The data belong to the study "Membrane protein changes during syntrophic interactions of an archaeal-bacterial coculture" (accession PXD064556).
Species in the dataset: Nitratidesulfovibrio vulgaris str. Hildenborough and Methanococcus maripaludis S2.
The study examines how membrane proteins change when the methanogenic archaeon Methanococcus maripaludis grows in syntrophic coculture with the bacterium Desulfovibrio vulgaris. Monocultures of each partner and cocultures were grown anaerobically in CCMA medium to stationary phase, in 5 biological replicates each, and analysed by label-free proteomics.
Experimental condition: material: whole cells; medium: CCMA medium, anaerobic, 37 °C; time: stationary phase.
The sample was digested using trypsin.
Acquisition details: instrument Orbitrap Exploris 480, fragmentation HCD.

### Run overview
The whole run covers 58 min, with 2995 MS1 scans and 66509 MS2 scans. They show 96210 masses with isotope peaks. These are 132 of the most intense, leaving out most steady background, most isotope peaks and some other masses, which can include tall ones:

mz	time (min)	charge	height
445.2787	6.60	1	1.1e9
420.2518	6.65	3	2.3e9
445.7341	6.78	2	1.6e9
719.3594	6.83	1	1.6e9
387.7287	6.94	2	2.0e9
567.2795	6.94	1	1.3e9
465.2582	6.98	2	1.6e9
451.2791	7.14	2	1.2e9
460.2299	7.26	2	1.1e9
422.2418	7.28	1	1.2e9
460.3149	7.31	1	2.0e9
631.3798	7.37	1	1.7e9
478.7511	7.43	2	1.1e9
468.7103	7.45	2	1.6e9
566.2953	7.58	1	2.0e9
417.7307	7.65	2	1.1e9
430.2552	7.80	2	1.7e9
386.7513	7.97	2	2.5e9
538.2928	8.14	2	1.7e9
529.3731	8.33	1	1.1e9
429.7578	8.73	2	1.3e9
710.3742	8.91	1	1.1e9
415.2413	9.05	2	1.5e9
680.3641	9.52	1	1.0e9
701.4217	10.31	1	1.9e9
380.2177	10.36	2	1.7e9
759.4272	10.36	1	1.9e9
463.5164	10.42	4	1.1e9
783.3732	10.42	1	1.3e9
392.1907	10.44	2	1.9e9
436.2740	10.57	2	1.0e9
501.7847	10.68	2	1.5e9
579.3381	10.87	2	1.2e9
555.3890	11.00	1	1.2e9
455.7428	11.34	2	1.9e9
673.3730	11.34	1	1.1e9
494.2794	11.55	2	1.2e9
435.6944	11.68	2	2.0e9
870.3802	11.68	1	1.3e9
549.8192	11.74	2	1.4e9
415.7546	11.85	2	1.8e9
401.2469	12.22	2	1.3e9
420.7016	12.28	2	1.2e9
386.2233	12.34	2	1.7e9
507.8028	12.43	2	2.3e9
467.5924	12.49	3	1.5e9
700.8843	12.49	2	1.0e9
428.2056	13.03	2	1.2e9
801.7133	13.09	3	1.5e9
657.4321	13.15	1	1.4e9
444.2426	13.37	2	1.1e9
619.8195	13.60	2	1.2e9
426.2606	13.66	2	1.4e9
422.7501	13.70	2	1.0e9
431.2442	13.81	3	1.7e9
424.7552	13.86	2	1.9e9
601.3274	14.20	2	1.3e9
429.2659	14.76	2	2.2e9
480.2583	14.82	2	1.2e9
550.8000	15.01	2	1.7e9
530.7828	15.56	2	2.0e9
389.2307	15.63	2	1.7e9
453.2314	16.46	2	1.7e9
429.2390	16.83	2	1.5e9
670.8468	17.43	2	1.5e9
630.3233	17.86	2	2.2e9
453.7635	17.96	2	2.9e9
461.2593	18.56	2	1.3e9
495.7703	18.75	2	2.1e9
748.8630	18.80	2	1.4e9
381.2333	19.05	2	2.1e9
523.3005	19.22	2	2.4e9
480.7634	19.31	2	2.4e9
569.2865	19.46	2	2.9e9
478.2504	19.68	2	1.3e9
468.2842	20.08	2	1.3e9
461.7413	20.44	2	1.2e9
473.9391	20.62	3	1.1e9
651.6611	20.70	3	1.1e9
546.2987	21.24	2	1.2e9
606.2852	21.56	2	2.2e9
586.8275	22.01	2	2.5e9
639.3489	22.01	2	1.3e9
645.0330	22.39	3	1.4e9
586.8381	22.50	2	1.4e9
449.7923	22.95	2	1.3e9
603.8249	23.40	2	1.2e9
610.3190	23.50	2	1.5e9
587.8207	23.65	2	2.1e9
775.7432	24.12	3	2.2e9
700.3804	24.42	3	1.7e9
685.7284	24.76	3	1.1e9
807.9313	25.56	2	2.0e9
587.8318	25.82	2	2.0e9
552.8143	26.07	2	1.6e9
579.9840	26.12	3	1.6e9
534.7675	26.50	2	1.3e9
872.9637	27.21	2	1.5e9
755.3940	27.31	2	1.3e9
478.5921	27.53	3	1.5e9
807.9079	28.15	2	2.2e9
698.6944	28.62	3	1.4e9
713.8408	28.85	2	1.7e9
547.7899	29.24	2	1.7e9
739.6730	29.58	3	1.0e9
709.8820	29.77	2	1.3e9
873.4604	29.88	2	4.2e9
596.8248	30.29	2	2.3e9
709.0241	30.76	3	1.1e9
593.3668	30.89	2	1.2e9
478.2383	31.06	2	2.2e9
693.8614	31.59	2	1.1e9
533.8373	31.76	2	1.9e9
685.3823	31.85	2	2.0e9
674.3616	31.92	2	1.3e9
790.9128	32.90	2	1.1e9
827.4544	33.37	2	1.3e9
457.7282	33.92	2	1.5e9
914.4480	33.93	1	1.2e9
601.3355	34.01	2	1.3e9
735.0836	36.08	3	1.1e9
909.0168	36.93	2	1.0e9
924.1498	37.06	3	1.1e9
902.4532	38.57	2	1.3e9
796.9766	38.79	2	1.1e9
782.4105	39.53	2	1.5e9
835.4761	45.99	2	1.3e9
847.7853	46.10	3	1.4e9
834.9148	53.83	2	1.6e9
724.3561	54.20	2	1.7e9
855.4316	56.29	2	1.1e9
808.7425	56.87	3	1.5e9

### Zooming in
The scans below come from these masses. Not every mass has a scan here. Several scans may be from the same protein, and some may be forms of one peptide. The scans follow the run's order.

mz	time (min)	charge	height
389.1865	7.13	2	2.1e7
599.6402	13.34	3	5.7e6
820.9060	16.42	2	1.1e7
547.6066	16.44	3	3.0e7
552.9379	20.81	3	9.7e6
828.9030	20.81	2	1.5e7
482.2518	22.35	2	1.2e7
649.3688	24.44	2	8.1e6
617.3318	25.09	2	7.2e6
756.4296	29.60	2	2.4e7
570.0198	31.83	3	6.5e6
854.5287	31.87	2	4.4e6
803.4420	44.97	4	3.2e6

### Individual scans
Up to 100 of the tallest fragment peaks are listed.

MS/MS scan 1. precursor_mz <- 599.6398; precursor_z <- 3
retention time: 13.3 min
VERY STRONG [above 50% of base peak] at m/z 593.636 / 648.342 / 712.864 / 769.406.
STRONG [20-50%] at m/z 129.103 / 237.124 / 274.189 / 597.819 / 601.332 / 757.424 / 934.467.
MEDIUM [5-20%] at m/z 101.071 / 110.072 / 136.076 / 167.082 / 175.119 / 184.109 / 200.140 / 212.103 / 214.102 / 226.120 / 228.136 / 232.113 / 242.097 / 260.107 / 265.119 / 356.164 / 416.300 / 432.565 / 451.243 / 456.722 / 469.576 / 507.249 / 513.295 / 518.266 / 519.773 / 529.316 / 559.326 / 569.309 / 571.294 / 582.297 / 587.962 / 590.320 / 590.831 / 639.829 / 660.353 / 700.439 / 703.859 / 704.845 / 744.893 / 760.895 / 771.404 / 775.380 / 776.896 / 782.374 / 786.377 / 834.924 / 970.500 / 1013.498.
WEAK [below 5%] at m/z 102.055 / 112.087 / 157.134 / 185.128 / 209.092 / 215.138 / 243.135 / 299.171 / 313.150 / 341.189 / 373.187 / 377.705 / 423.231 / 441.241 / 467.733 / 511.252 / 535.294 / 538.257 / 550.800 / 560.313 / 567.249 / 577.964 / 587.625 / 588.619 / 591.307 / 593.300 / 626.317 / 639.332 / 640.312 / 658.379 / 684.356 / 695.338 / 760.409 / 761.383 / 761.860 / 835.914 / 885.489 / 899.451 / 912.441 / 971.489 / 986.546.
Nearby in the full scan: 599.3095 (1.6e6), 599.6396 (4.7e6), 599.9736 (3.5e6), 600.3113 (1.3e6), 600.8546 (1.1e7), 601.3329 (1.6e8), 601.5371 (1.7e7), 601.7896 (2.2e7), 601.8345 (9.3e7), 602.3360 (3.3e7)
Top candidate: QMLETGVHFGHQTRR
ID confidence: confident
Matched peaks: 101.071 is a1, 102.055 is immonium E, 110.072 is immonium H, 112.087 is immonium R-NH3, 175.119 is y1, 215.138 is int(LE-CO), 232.113 is a2, 242.097 is b2-H2O, 243.135 is int(LE), 260.107 is b2, 356.164 is b3-NH3, 373.187 is b3, 377.705 is y6++, 451.243 is y7++, 519.773 is y8++, 569.309 is y9++, 593.636 is precursor-H2O+++, 597.819 is y10++, 639.332 is y11-H2O++, 639.829 is y11-NH3++, 648.342 is y11++, 703.859 is y12-H2O++, 712.864 is y12++, 760.895 is y13-NH3++, 769.406 is y13++, 834.924 is y14++
Probable co-eluting peptide: AITHDMPGVTR, 2+, precursor 599.31. Ions: 185.128 is b2, 529.316 is y5, 660.353 is y6, 775.380 is y7, 912.441 is y8

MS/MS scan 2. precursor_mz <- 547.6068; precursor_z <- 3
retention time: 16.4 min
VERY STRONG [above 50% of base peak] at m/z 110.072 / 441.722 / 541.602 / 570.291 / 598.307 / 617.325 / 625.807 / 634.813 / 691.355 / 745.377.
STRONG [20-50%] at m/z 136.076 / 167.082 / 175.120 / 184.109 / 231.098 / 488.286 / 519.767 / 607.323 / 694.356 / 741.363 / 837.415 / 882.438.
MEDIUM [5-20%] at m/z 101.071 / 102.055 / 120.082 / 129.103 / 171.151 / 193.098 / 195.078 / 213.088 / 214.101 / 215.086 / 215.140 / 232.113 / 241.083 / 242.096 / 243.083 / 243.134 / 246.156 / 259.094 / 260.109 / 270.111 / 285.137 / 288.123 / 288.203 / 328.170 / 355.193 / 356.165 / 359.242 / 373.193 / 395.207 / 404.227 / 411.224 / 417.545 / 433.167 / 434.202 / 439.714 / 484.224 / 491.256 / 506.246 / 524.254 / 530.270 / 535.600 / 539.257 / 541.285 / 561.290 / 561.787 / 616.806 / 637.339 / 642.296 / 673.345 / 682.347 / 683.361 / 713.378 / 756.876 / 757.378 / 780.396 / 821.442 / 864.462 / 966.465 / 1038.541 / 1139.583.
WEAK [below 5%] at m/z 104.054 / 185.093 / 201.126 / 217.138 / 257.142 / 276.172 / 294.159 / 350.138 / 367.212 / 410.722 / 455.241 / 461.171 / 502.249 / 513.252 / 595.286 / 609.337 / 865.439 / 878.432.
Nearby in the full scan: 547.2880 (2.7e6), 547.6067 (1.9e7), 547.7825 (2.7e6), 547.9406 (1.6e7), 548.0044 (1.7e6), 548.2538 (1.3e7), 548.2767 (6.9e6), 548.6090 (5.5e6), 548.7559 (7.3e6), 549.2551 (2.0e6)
Relative to scan 1, this peptide measures about 156.10 Da lighter. The peaks in common include scan 1's b2, b3 and y1. Shifted by that mass, divided by the ion's charge: that scan's y8++ to 441.722 (y7++ here), y9++ to 491.256 (y8++ here), y10++ to 519.767 (y9++ here), y11++ to 570.291 (y10++ here), y12++ to 634.813 (y11++ here).
Top candidate: QMLETGVHFGHQTR
ID confidence: confident
Matched peaks: 101.071 is a1, 102.055 is immonium E, 104.054 is immonium M, 110.072 is immonium H, 120.082 is immonium F, 175.120 is y1, 213.088 is int(ET-H2O), 215.140 is int(LE-CO), 231.098 is int(ET), 232.113 is a2, 242.096 is b2-H2O, 243.083 is b2-NH3, 243.134 is int(LE), 257.142 is int(HF-CO), 260.109 is b2, 285.137 is int(HF), 294.159 is int(GVH), 356.165 is b3-NH3, 373.193 is b3, 395.207 is int(TGVH), 404.227 is y3, 439.714 is b8-H2O++, 441.722 is y7++, 484.224 is b4-H2O, 491.256 is y8++, 513.252 is b9-H2O++, 519.767 is y9++, 524.254 is y4-NH3, 541.285 is y4, 541.602 is precursor-H2O+++, 561.290 is y10-H2O++, 561.787 is y10-H2O++ iso1, 570.291 is y10++, 598.307 is y5, 625.807 is y11-H2O++, 634.813 is y11++, 642.296 is b6-H2O, 682.347 is y12-H2O++, 691.355 is y12++, 741.363 is b7-H2O, 745.377 is y6, 756.876 is y13++, 757.378 is y13++ iso1, 882.438 is y7, 1139.583 is y10
Probable co-eluting peptide: EEGYEEIAR, 2+, precursor 548.25. Ions: 246.156 is y2, 259.094 is b2, 359.242 is y3, 488.286 is y4, 617.325 is y5, 780.396 is y6, 837.415 is y7

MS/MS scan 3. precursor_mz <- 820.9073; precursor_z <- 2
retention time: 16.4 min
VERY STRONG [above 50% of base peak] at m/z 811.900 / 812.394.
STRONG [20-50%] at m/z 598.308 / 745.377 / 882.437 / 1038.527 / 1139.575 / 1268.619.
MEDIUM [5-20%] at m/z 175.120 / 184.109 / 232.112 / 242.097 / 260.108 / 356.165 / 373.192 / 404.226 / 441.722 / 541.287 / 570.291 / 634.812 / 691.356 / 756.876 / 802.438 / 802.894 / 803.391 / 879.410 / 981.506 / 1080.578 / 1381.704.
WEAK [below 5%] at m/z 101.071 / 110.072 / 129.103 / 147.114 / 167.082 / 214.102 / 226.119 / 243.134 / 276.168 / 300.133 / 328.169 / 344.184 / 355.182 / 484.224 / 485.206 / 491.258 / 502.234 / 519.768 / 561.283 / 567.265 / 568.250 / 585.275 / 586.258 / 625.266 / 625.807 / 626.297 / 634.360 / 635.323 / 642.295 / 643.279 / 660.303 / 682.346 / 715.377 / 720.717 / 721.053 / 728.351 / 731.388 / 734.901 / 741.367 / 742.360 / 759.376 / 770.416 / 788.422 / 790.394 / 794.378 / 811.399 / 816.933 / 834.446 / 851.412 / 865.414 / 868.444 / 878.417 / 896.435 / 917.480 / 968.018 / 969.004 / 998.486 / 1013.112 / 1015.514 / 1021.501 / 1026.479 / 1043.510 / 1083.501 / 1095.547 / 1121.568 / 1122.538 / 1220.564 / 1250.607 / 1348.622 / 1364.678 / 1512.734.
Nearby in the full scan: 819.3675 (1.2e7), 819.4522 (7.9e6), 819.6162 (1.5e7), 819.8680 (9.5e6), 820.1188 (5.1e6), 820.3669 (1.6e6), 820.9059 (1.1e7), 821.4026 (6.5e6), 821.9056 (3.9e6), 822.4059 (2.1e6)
The same neutral mass as scan 2, in a different charge state and at about the same time. The peaks in common include scan 2's y7++, y8++, y9++, y10, y10++, y11++, y12++ and y13++.
Top candidate: QMLETGVHFGHQTR
ID confidence: confident
Matched peaks: 101.071 is a1, 110.072 is immonium H, 175.120 is y1, 232.112 is a2, 242.097 is b2-H2O, 243.134 is int(LE), 260.108 is b2, 276.168 is y2, 344.184 is int(LET), 355.182 is b3-H2O, 356.165 is b3-NH3, 373.192 is b3, 404.226 is y3, 441.722 is y7++, 484.224 is b4-H2O, 485.206 is b4-NH3, 491.258 is y8++, 502.234 is b4, 519.768 is y9++, 541.287 is y4, 561.283 is y10-H2O++, 570.291 is y10++, 585.275 is b5-H2O, 586.258 is b5-NH3, 598.308 is y5, 625.807 is y11-H2O++, 626.297 is y11-NH3++, 634.812 is y11++, 642.295 is b6-H2O, 643.279 is b6-NH3, 660.303 is b6, 682.346 is y12-H2O++, 691.356 is y12++, 728.351 is y6-NH3, 741.367 is b7-H2O, 745.377 is y6, 756.876 is y13++, 759.376 is b7, 811.900 is precursor-H2O++, 812.394 is precursor-NH3++, 865.414 is y7-NH3, 868.444 is a8, 878.417 is b8-H2O, 879.410 is b8-NH3, 882.437 is y7, 896.435 is b8, 981.506 is y8, 1015.514 is a9, 1021.501 is y9-NH3, 1026.479 is b9-NH3, 1038.527 is y9, 1043.510 is b9, 1083.501 is b10-NH3, 1121.568 is y10-H2O, 1139.575 is y10, 1220.564 is b11-NH3, 1250.607 is y11-H2O, 1268.619 is y11, 1348.622 is b12-NH3, 1364.678 is y12-NH3, 1381.704 is y12, 1512.734 is y13

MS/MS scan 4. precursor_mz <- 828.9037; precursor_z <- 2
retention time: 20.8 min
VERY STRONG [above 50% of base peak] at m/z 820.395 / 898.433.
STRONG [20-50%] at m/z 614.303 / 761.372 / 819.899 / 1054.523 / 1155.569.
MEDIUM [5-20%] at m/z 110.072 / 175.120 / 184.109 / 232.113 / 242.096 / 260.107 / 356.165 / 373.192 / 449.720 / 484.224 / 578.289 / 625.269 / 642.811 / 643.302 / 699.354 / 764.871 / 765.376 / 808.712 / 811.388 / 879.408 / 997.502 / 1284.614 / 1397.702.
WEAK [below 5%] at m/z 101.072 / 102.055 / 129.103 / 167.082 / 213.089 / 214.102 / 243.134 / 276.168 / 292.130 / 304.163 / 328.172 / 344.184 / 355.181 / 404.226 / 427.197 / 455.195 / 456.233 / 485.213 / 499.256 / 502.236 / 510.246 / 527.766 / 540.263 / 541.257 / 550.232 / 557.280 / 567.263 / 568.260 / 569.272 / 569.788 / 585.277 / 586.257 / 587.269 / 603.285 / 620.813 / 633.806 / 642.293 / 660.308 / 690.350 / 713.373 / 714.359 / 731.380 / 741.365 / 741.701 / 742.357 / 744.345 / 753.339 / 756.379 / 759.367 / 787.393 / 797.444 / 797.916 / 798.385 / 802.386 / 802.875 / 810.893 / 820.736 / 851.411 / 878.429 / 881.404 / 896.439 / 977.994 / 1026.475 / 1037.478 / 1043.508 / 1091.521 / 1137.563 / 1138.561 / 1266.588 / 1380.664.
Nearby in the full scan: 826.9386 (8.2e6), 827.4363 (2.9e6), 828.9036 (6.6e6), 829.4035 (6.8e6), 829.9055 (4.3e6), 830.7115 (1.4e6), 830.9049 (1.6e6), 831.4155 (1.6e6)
Against scan 3, this peptide measures about 15.99 Da heavier. The peaks in common include scan 3's b4, b6, b7, b8, b9, y1, y2 and y3. Shifted by that mass, divided by the ion's charge: scan 3's y4 to 557.280, y5 to 614.303, y6 to 761.372, y7 to 898.433, y7++ to 449.720.
Top candidate: QMLETGVHFGH[Oxidation]QTR
ID confidence: fairly confident
Matched peaks: 101.072 is a1, 102.055 is immonium E, 110.072 is immonium H, 175.120 is y1, 232.113 is a2, 242.096 is b2-H2O, 243.134 is int(LE), 260.107 is b2, 276.168 is y2, 344.184 is int(LET), 355.181 is b3-H2O, 356.165 is b3-NH3, 373.192 is b3, 404.226 is y3, 449.720 is y7++, 484.224 is b4-H2O, 485.213 is b4-NH3, 499.256 is y8++, 502.236 is b4, 527.766 is y9++, 557.280 is y4, 578.289 is y10++, 585.277 is b5-H2O, 586.257 is b5-NH3, 603.285 is b5, 614.303 is y5, 633.806 is y11-H2O++, 642.293 is b6-H2O, 642.811 is y11++, 660.308 is b6, 690.350 is y12-H2O++, 699.354 is y12++, 731.380 is a7, 741.365 is b7-H2O, 744.345 is y6-NH3, 759.367 is b7, 761.372 is y6, 764.871 is y13++, 765.376 is y13++ iso1, 819.899 is precursor-H2O++, 820.395 is precursor-NH3++, 878.429 is b8-H2O, 879.408 is b8-NH3, 881.404 is y7-NH3, 896.439 is b8, 898.433 is y7, 997.502 is y8, 1026.475 is b9-NH3, 1043.508 is b9, 1054.523 is y9, 1137.563 is y10-H2O, 1155.569 is y10, 1284.614 is y11, 1380.664 is y12-NH3, 1397.702 is y12

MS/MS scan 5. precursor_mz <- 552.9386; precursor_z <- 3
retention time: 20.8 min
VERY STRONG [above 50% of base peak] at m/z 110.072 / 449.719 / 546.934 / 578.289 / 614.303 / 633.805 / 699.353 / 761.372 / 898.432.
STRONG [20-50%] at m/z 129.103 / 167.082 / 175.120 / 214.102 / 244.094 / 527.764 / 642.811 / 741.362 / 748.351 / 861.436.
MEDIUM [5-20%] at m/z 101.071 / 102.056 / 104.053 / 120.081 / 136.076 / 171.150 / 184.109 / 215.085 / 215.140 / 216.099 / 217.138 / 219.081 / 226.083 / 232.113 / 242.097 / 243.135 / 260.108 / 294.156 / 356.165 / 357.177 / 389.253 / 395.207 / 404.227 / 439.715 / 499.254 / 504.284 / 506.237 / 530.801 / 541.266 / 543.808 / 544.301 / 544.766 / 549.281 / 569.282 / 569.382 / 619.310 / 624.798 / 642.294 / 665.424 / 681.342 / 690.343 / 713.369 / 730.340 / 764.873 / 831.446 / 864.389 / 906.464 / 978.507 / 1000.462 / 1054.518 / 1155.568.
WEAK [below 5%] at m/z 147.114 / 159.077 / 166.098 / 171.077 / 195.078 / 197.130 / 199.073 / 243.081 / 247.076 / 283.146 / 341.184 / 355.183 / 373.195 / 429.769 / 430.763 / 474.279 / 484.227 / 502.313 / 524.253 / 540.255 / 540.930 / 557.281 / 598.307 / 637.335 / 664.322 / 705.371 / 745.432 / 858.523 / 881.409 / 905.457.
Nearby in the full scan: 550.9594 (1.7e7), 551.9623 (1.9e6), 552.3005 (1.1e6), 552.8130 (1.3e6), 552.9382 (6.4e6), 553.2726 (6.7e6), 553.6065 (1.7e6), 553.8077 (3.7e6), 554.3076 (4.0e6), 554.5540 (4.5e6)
Same neutral mass as scan 4, in a different charge state and at about the same time. Shared peaks include that scan's y8++, y9, y9++, y10, y10++, y11++, y12++ and y13++.
Top candidate: QMLETGVHFGH[Oxidation]QTR
ID confidence: fairly confident
Matched peaks: 101.071 is a1, 102.056 is immonium E, 104.053 is immonium M, 110.072 is immonium H, 120.081 is immonium F, 159.077 is int(TG), 175.120 is y1, 215.140 is int(LE-CO), 232.113 is a2, 242.097 is b2-H2O, 243.081 is b2-NH3, 243.135 is int(LE), 260.108 is b2, 294.156 is int(GVH), 355.183 is b3-H2O, 356.165 is b3-NH3, 373.195 is b3, 395.207 is int(TGVH), 404.227 is y3, 439.715 is b8-H2O++, 449.719 is y7++, 484.227 is b4-H2O, 499.254 is y8++, 527.764 is y9++, 540.255 is y4-NH3, 546.934 is precursor-H2O+++, 557.281 is y4, 569.282 is y10-H2O++, 578.289 is y10++, 614.303 is y5, 633.805 is y11-H2O++, 642.294 is b6-H2O, 642.811 is y11++, 690.343 is y12-H2O++, 699.353 is y12++, 741.362 is b7-H2O, 761.372 is y6, 764.873 is y13++, 881.409 is y7-NH3, 898.432 is y7, 1054.518 is y9, 1155.568 is y10

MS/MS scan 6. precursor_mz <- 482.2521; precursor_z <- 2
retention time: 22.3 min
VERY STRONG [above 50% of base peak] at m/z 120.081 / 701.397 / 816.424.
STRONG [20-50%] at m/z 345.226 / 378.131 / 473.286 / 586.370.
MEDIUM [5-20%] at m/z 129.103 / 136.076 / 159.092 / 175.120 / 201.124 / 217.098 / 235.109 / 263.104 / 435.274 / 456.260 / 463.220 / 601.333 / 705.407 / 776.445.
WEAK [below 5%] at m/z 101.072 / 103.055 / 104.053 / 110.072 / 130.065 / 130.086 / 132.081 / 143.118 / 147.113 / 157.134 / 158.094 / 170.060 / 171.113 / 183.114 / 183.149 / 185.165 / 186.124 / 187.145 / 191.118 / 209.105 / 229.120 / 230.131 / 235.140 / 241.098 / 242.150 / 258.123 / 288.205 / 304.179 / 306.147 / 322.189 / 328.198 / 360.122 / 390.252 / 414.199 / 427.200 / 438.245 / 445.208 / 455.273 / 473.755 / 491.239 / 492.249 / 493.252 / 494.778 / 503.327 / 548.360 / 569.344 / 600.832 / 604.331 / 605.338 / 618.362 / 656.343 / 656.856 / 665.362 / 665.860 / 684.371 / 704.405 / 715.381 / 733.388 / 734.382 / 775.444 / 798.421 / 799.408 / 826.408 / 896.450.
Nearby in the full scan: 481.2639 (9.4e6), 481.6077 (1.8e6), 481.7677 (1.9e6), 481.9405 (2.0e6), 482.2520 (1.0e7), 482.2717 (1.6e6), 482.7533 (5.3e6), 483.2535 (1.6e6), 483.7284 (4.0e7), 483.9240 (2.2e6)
Top candidate: FDDIQGLR
ID confidence: confident
Matched peaks: 101.072 is immonium Q, 120.081 is immonium F, 143.118 is int(GL-CO), 158.094 is y1-NH3, 171.113 is int(GL), 175.120 is y1, 201.124 is int(DI-CO), 229.120 is int(DI), 235.109 is a2, 242.150 is int(IQ), 263.104 is b2, 288.205 is y2, 328.198 is y3-NH3, 345.226 is y3, 360.122 is b3-H2O, 378.131 is b3, 414.199 is int(DIQG), 455.273 is y4-H2O, 456.260 is y4-NH3, 473.286 is y4, 569.344 is y5-NH3, 586.370 is y5, 684.371 is y6-NH3, 701.397 is y6, 798.421 is y7-H2O, 816.424 is y7

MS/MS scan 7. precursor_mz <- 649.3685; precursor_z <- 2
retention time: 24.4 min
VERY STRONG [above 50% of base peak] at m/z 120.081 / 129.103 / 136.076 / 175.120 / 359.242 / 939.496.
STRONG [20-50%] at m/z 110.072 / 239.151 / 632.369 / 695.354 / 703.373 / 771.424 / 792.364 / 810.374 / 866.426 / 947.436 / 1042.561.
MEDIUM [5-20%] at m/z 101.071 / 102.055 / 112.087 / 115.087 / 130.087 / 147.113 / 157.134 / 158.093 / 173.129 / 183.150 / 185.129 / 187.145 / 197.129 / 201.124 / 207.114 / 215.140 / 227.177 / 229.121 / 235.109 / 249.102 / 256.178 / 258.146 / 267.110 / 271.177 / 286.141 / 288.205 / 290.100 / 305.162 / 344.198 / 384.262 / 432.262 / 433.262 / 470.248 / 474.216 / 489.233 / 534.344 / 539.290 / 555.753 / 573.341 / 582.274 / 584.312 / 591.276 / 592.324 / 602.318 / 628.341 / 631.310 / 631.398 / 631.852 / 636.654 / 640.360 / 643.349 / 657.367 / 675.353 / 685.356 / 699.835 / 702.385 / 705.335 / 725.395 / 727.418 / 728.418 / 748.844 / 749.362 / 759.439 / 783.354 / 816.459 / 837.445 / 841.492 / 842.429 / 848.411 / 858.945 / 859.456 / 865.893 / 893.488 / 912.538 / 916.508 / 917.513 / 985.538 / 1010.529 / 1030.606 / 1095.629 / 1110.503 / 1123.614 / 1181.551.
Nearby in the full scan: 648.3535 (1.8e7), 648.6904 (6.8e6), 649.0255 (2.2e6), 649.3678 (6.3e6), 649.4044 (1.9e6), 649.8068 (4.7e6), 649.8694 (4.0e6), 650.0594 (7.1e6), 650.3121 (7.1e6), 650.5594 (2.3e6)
Top candidate: VRGPESVVDALR
ID confidence: confident
Matched peaks: 102.055 is immonium E, 112.087 is immonium R-NH3, 158.093 is y1-NH3, 175.120 is y1, 239.151 is b2-NH3, 256.178 is b2, 271.177 is y2-NH3, 286.141 is int(VDA), 288.205 is y2, 359.242 is y3, 470.248 is b9++, 539.290 is b5, 573.341 is y5, 640.360 is precursor-H2O++, 725.395 is b7, 759.439 is y7, 939.496 is b9, 985.538 is y9, 1010.529 is b10, 1042.561 is y10, 1123.614 is b11
Probable co-eluting peptide: KSDGTLTYFSSDIAYHDNKYDR, 4+, precursor 649.81. Ions: 489.233 is b5, 602.318 is b6, 695.354 is y5, 810.374 is y6, 866.426 is b8, 947.436 is y7, 1110.503 is y8

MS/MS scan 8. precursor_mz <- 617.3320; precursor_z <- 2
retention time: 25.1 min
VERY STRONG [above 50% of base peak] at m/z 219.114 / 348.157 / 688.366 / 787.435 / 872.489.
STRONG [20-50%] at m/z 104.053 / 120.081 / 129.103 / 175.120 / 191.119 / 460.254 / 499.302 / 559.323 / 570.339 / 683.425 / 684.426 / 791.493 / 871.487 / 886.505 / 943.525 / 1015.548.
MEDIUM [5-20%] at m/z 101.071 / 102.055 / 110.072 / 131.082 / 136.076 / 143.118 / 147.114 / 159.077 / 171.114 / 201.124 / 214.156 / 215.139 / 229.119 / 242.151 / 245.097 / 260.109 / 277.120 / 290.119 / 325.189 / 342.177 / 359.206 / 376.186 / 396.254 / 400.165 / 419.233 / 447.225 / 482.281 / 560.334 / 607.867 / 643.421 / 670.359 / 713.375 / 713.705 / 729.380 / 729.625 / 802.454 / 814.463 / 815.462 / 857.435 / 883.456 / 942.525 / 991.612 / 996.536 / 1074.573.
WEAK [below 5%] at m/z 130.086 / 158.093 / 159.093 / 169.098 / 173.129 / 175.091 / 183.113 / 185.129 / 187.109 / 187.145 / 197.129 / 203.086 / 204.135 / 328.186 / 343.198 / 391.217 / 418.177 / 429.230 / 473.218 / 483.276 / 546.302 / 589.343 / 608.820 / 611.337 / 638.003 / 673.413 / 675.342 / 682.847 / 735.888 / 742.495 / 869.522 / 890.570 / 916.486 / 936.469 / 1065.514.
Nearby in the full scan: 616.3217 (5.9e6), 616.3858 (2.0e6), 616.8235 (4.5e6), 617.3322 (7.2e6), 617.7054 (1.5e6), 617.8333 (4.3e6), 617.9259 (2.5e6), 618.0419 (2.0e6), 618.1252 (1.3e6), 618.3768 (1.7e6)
Top candidate: AFEVVEVTPSR
ID confidence: confident
Matched peaks: 102.055 is immonium E, 120.081 is immonium F, 158.093 is y1-NH3, 173.129 is int(VT-CO), 175.120 is y1, 183.113 is int(VT-H2O), 191.119 is a2, 201.124 is int(VT), 219.114 is b2, 229.119 is int(EV), 277.120 is int(FE), 328.186 is int(EVV), 342.177 is y3-NH3, 348.157 is b3, 359.206 is y3, 376.186 is int(FEV), 419.233 is a4, 447.225 is b4, 460.254 is y4, 559.323 is y5, 608.820 is precursor-NH3++, 670.359 is y6-H2O, 675.342 is b6, 688.366 is y6, 787.435 is y7, 886.505 is y8, 1015.548 is y9
Probable co-eluting peptide: SAMAGMLAPVQR, 2+, precursor 616.32. Ions: 159.077 is b2, 290.119 is b3, 418.177 is b5, 499.302 is y4, 570.339 is y5, 683.425 is y6, 814.463 is y7, 871.487 is y8, 942.525 is y9

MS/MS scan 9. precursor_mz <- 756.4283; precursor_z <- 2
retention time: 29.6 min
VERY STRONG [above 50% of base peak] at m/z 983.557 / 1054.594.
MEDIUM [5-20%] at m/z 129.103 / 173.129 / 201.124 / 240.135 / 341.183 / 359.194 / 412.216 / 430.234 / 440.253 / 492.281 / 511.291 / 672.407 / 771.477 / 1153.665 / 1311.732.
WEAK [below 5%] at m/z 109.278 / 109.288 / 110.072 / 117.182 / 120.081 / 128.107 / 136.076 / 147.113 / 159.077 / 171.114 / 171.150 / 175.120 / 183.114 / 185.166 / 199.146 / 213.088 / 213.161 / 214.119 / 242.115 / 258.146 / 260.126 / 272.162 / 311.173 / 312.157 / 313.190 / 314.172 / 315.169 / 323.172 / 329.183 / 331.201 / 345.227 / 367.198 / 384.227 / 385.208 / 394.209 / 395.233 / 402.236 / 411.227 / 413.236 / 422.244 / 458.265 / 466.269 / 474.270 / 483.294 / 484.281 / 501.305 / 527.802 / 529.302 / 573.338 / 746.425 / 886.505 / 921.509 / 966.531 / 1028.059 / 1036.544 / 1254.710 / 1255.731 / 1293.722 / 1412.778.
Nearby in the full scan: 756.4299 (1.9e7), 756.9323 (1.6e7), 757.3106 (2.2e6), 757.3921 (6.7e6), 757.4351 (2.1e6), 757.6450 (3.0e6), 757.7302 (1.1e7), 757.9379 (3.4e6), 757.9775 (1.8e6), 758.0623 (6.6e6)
Top candidate: VTGTVAPDVVVEGLR
ID confidence: confident
Matched peaks: 159.077 is int(TG), 171.114 is int(VA), 171.150 is int(VV-CO), 173.129 is a2, 175.120 is y1, 183.114 is b2-H2O, 199.146 is int(VV), 201.124 is b2, 213.088 is int(PD), 240.135 is b3-H2O, 242.115 is int(TGT-H2O), 258.146 is b3, 260.126 is int(TGT), 272.162 is int(TVA), 312.157 is int(PDV), 314.172 is int(DVV), 329.183 is int(GTVA), 331.201 is a4, 341.183 is b4-H2O, 345.227 is y3, 359.194 is b4, 385.208 is int(VVEG), 411.227 is int(PDVV), 440.253 is b5-H2O, 458.265 is b5, 474.270 is y4, 492.281 is y9++, 501.305 is a6, 511.291 is b6-H2O, 527.802 is y10++, 529.302 is b6, 573.338 is y5, 672.407 is y6, 771.477 is y7, 886.505 is y8, 921.509 is b10-H2O, 966.531 is y9-NH3, 983.557 is y9, 1054.594 is y10, 1153.665 is y11, 1254.710 is y12, 1293.722 is y13-H2O, 1311.732 is y13, 1412.778 is y14

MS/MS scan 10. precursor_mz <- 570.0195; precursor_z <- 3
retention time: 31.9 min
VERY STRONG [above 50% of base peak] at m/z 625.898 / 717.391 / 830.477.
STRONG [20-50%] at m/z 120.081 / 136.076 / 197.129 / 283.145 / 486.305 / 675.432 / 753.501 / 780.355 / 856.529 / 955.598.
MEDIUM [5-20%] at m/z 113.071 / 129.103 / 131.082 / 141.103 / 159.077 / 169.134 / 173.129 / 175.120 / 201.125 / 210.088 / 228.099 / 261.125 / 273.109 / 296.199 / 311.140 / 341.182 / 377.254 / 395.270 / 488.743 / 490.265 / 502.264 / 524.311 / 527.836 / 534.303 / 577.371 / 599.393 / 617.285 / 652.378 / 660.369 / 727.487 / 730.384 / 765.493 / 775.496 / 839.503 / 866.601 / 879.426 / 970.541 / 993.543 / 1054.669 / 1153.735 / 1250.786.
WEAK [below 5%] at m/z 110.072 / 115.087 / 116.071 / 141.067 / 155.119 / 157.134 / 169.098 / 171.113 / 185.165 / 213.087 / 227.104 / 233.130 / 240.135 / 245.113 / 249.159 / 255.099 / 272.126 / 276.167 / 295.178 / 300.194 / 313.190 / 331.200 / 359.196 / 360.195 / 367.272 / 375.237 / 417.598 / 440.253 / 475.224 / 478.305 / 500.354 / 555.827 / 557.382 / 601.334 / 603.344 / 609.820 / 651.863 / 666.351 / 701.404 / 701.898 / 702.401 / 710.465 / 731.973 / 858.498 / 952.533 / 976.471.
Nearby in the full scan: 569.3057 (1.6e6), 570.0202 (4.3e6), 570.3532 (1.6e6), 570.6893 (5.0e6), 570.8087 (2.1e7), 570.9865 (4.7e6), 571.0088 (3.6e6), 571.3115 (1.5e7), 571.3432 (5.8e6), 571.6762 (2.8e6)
Top candidate: GTSIVPVVVEKLPITR
ID confidence: confident
Matched peaks: 131.082 is a2, 141.067 is b2-H2O, 159.077 is b2, 175.120 is y1, 228.099 is b3-H2O, 276.167 is y2, 296.199 is int(VPV), 300.194 is y5++, 331.200 is a4, 341.182 is b4-H2O, 359.196 is b4, 395.270 is int(VPVV), 440.253 is b5-H2O, 478.305 is y8++, 486.305 is y4, 524.311 is int(PVVVE), 527.836 is y9++, 577.371 is y10++, 599.393 is y5, 625.898 is y11++, 675.432 is y12++, 710.465 is y6-NH3, 727.487 is y6, 731.973 is y13++, 775.496 is y14++, 839.503 is y7-NH3, 856.529 is y7, 955.598 is y8, 1054.669 is y9, 1153.735 is y10, 1250.786 is y11
Probable co-eluting peptide: FYIGGIDSIR, 2+, precursor 570.81. Ions: 311.140 is b2, 375.237 is y3, 490.265 is y4, 660.369 is y6, 717.391 is y7, 830.477 is y8, 993.543 is y9

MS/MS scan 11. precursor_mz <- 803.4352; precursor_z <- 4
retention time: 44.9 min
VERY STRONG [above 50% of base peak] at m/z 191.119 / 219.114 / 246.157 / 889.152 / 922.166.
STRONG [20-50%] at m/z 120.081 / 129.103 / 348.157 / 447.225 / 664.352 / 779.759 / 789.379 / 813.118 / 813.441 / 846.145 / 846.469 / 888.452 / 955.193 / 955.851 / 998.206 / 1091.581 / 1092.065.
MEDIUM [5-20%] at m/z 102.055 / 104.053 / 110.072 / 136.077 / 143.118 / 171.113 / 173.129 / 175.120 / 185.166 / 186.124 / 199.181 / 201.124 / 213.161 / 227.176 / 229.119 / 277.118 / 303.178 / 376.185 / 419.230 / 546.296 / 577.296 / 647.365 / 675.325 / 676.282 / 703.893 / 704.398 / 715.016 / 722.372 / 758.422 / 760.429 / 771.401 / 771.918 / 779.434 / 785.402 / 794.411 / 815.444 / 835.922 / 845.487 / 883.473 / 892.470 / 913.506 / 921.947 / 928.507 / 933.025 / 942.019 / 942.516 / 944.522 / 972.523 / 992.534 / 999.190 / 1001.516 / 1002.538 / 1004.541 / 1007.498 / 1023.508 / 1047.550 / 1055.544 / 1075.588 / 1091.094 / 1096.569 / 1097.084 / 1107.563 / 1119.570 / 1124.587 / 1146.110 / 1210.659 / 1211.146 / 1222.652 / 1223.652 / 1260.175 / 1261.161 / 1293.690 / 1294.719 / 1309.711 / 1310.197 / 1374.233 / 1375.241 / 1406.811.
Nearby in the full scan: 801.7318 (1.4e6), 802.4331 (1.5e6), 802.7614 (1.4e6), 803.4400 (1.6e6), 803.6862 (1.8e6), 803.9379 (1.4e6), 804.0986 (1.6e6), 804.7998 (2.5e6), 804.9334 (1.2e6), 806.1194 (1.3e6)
Compared with scan 8, the neutral mass is about 1977.06 Da heavier. The peaks in common include scan 8's b2, b3, b4 and y1.
Top candidate: AFEVVEVTPSRLVLEVDSVAEREVPVDAR
ID confidence: confident
Matched peaks: 102.055 is immonium E, 120.081 is immonium F, 143.118 is int(VA-CO), 171.113 is int(VA), 173.129 is int(VT-CO), 175.120 is y1, 185.166 is int(LV-CO), 191.119 is a2, 201.124 is int(VT), 213.161 is int(LV), 219.114 is b2, 229.119 is int(EV), 246.157 is y2, 277.118 is int(FE), 348.157 is b3, 376.185 is int(FEV), 419.230 is a4, 447.225 is b4, 546.296 is b5, 664.352 is y12++, 675.325 is b6, 771.401 is y14++, 779.434 is y21+++, 813.118 is y22+++, 835.922 is y15++, 846.145 is y23+++, 883.473 is y16-H2O++, 889.152 is y24+++, 892.470 is y16++, 922.166 is y25+++, 942.516 is b17++, 955.193 is y26+++, 998.206 is y27+++, 1124.587 is y10-NH3, 1210.659 is y22-NH3++, 1222.652 is y11-H2O, 1223.652 is y11-NH3, 1260.175 is y23-NH3++, 1309.711 is y12-H2O, 1374.233 is y25-NH3++

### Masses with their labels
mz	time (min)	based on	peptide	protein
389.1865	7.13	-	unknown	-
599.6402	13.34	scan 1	QMLETGVHFGHQTRR	rpsB
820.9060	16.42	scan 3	QMLETGVHFGHQTR	rpsB
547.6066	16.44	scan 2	QMLETGVHFGHQTR	rpsB
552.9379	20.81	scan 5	QMLETGVHFGH[Oxidation]QTR	rpsB
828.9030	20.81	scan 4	QMLETGVHFGH[Oxidation]QTR	rpsB
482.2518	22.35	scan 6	FDDIQGLR	YbbR family protein (Q72CK2)
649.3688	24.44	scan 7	VRGPESVVDALR	YbbR family protein (Q72CK2)
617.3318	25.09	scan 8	AFEVVEVTPSR	YbbR family protein (Q72CK2)
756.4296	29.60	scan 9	VTGTVAPDVVVEGLR	YbbR family protein (Q72CK2)
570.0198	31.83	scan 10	GTSIVPVVVEKLPITR	YbbR family protein (Q72CK2)
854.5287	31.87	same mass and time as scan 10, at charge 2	GTSIVPVVVEKLPITR	YbbR family protein (Q72CK2)
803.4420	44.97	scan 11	AFEVVEVTPSRLVLEVDSVAEREVPVDAR	YbbR family protein (Q72CK2)

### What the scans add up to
- Scans 1, 2, 3, 4 and 5: 2 peptides of Small ribosomal subunit protein uS2 (rpsB, Q72DQ5, Nitratidesulfovibrio vulgaris). These scans cover residues 8-22 of its 254 residues.
- Scans 6, 7, 8, 9, 10 and 11: 6 peptides of YbbR family protein (DVU_1281, Q72CK2, Nitratidesulfovibrio vulgaris). These scans cover residues 86-145, 153-164 and 221-228 of its 300 residues.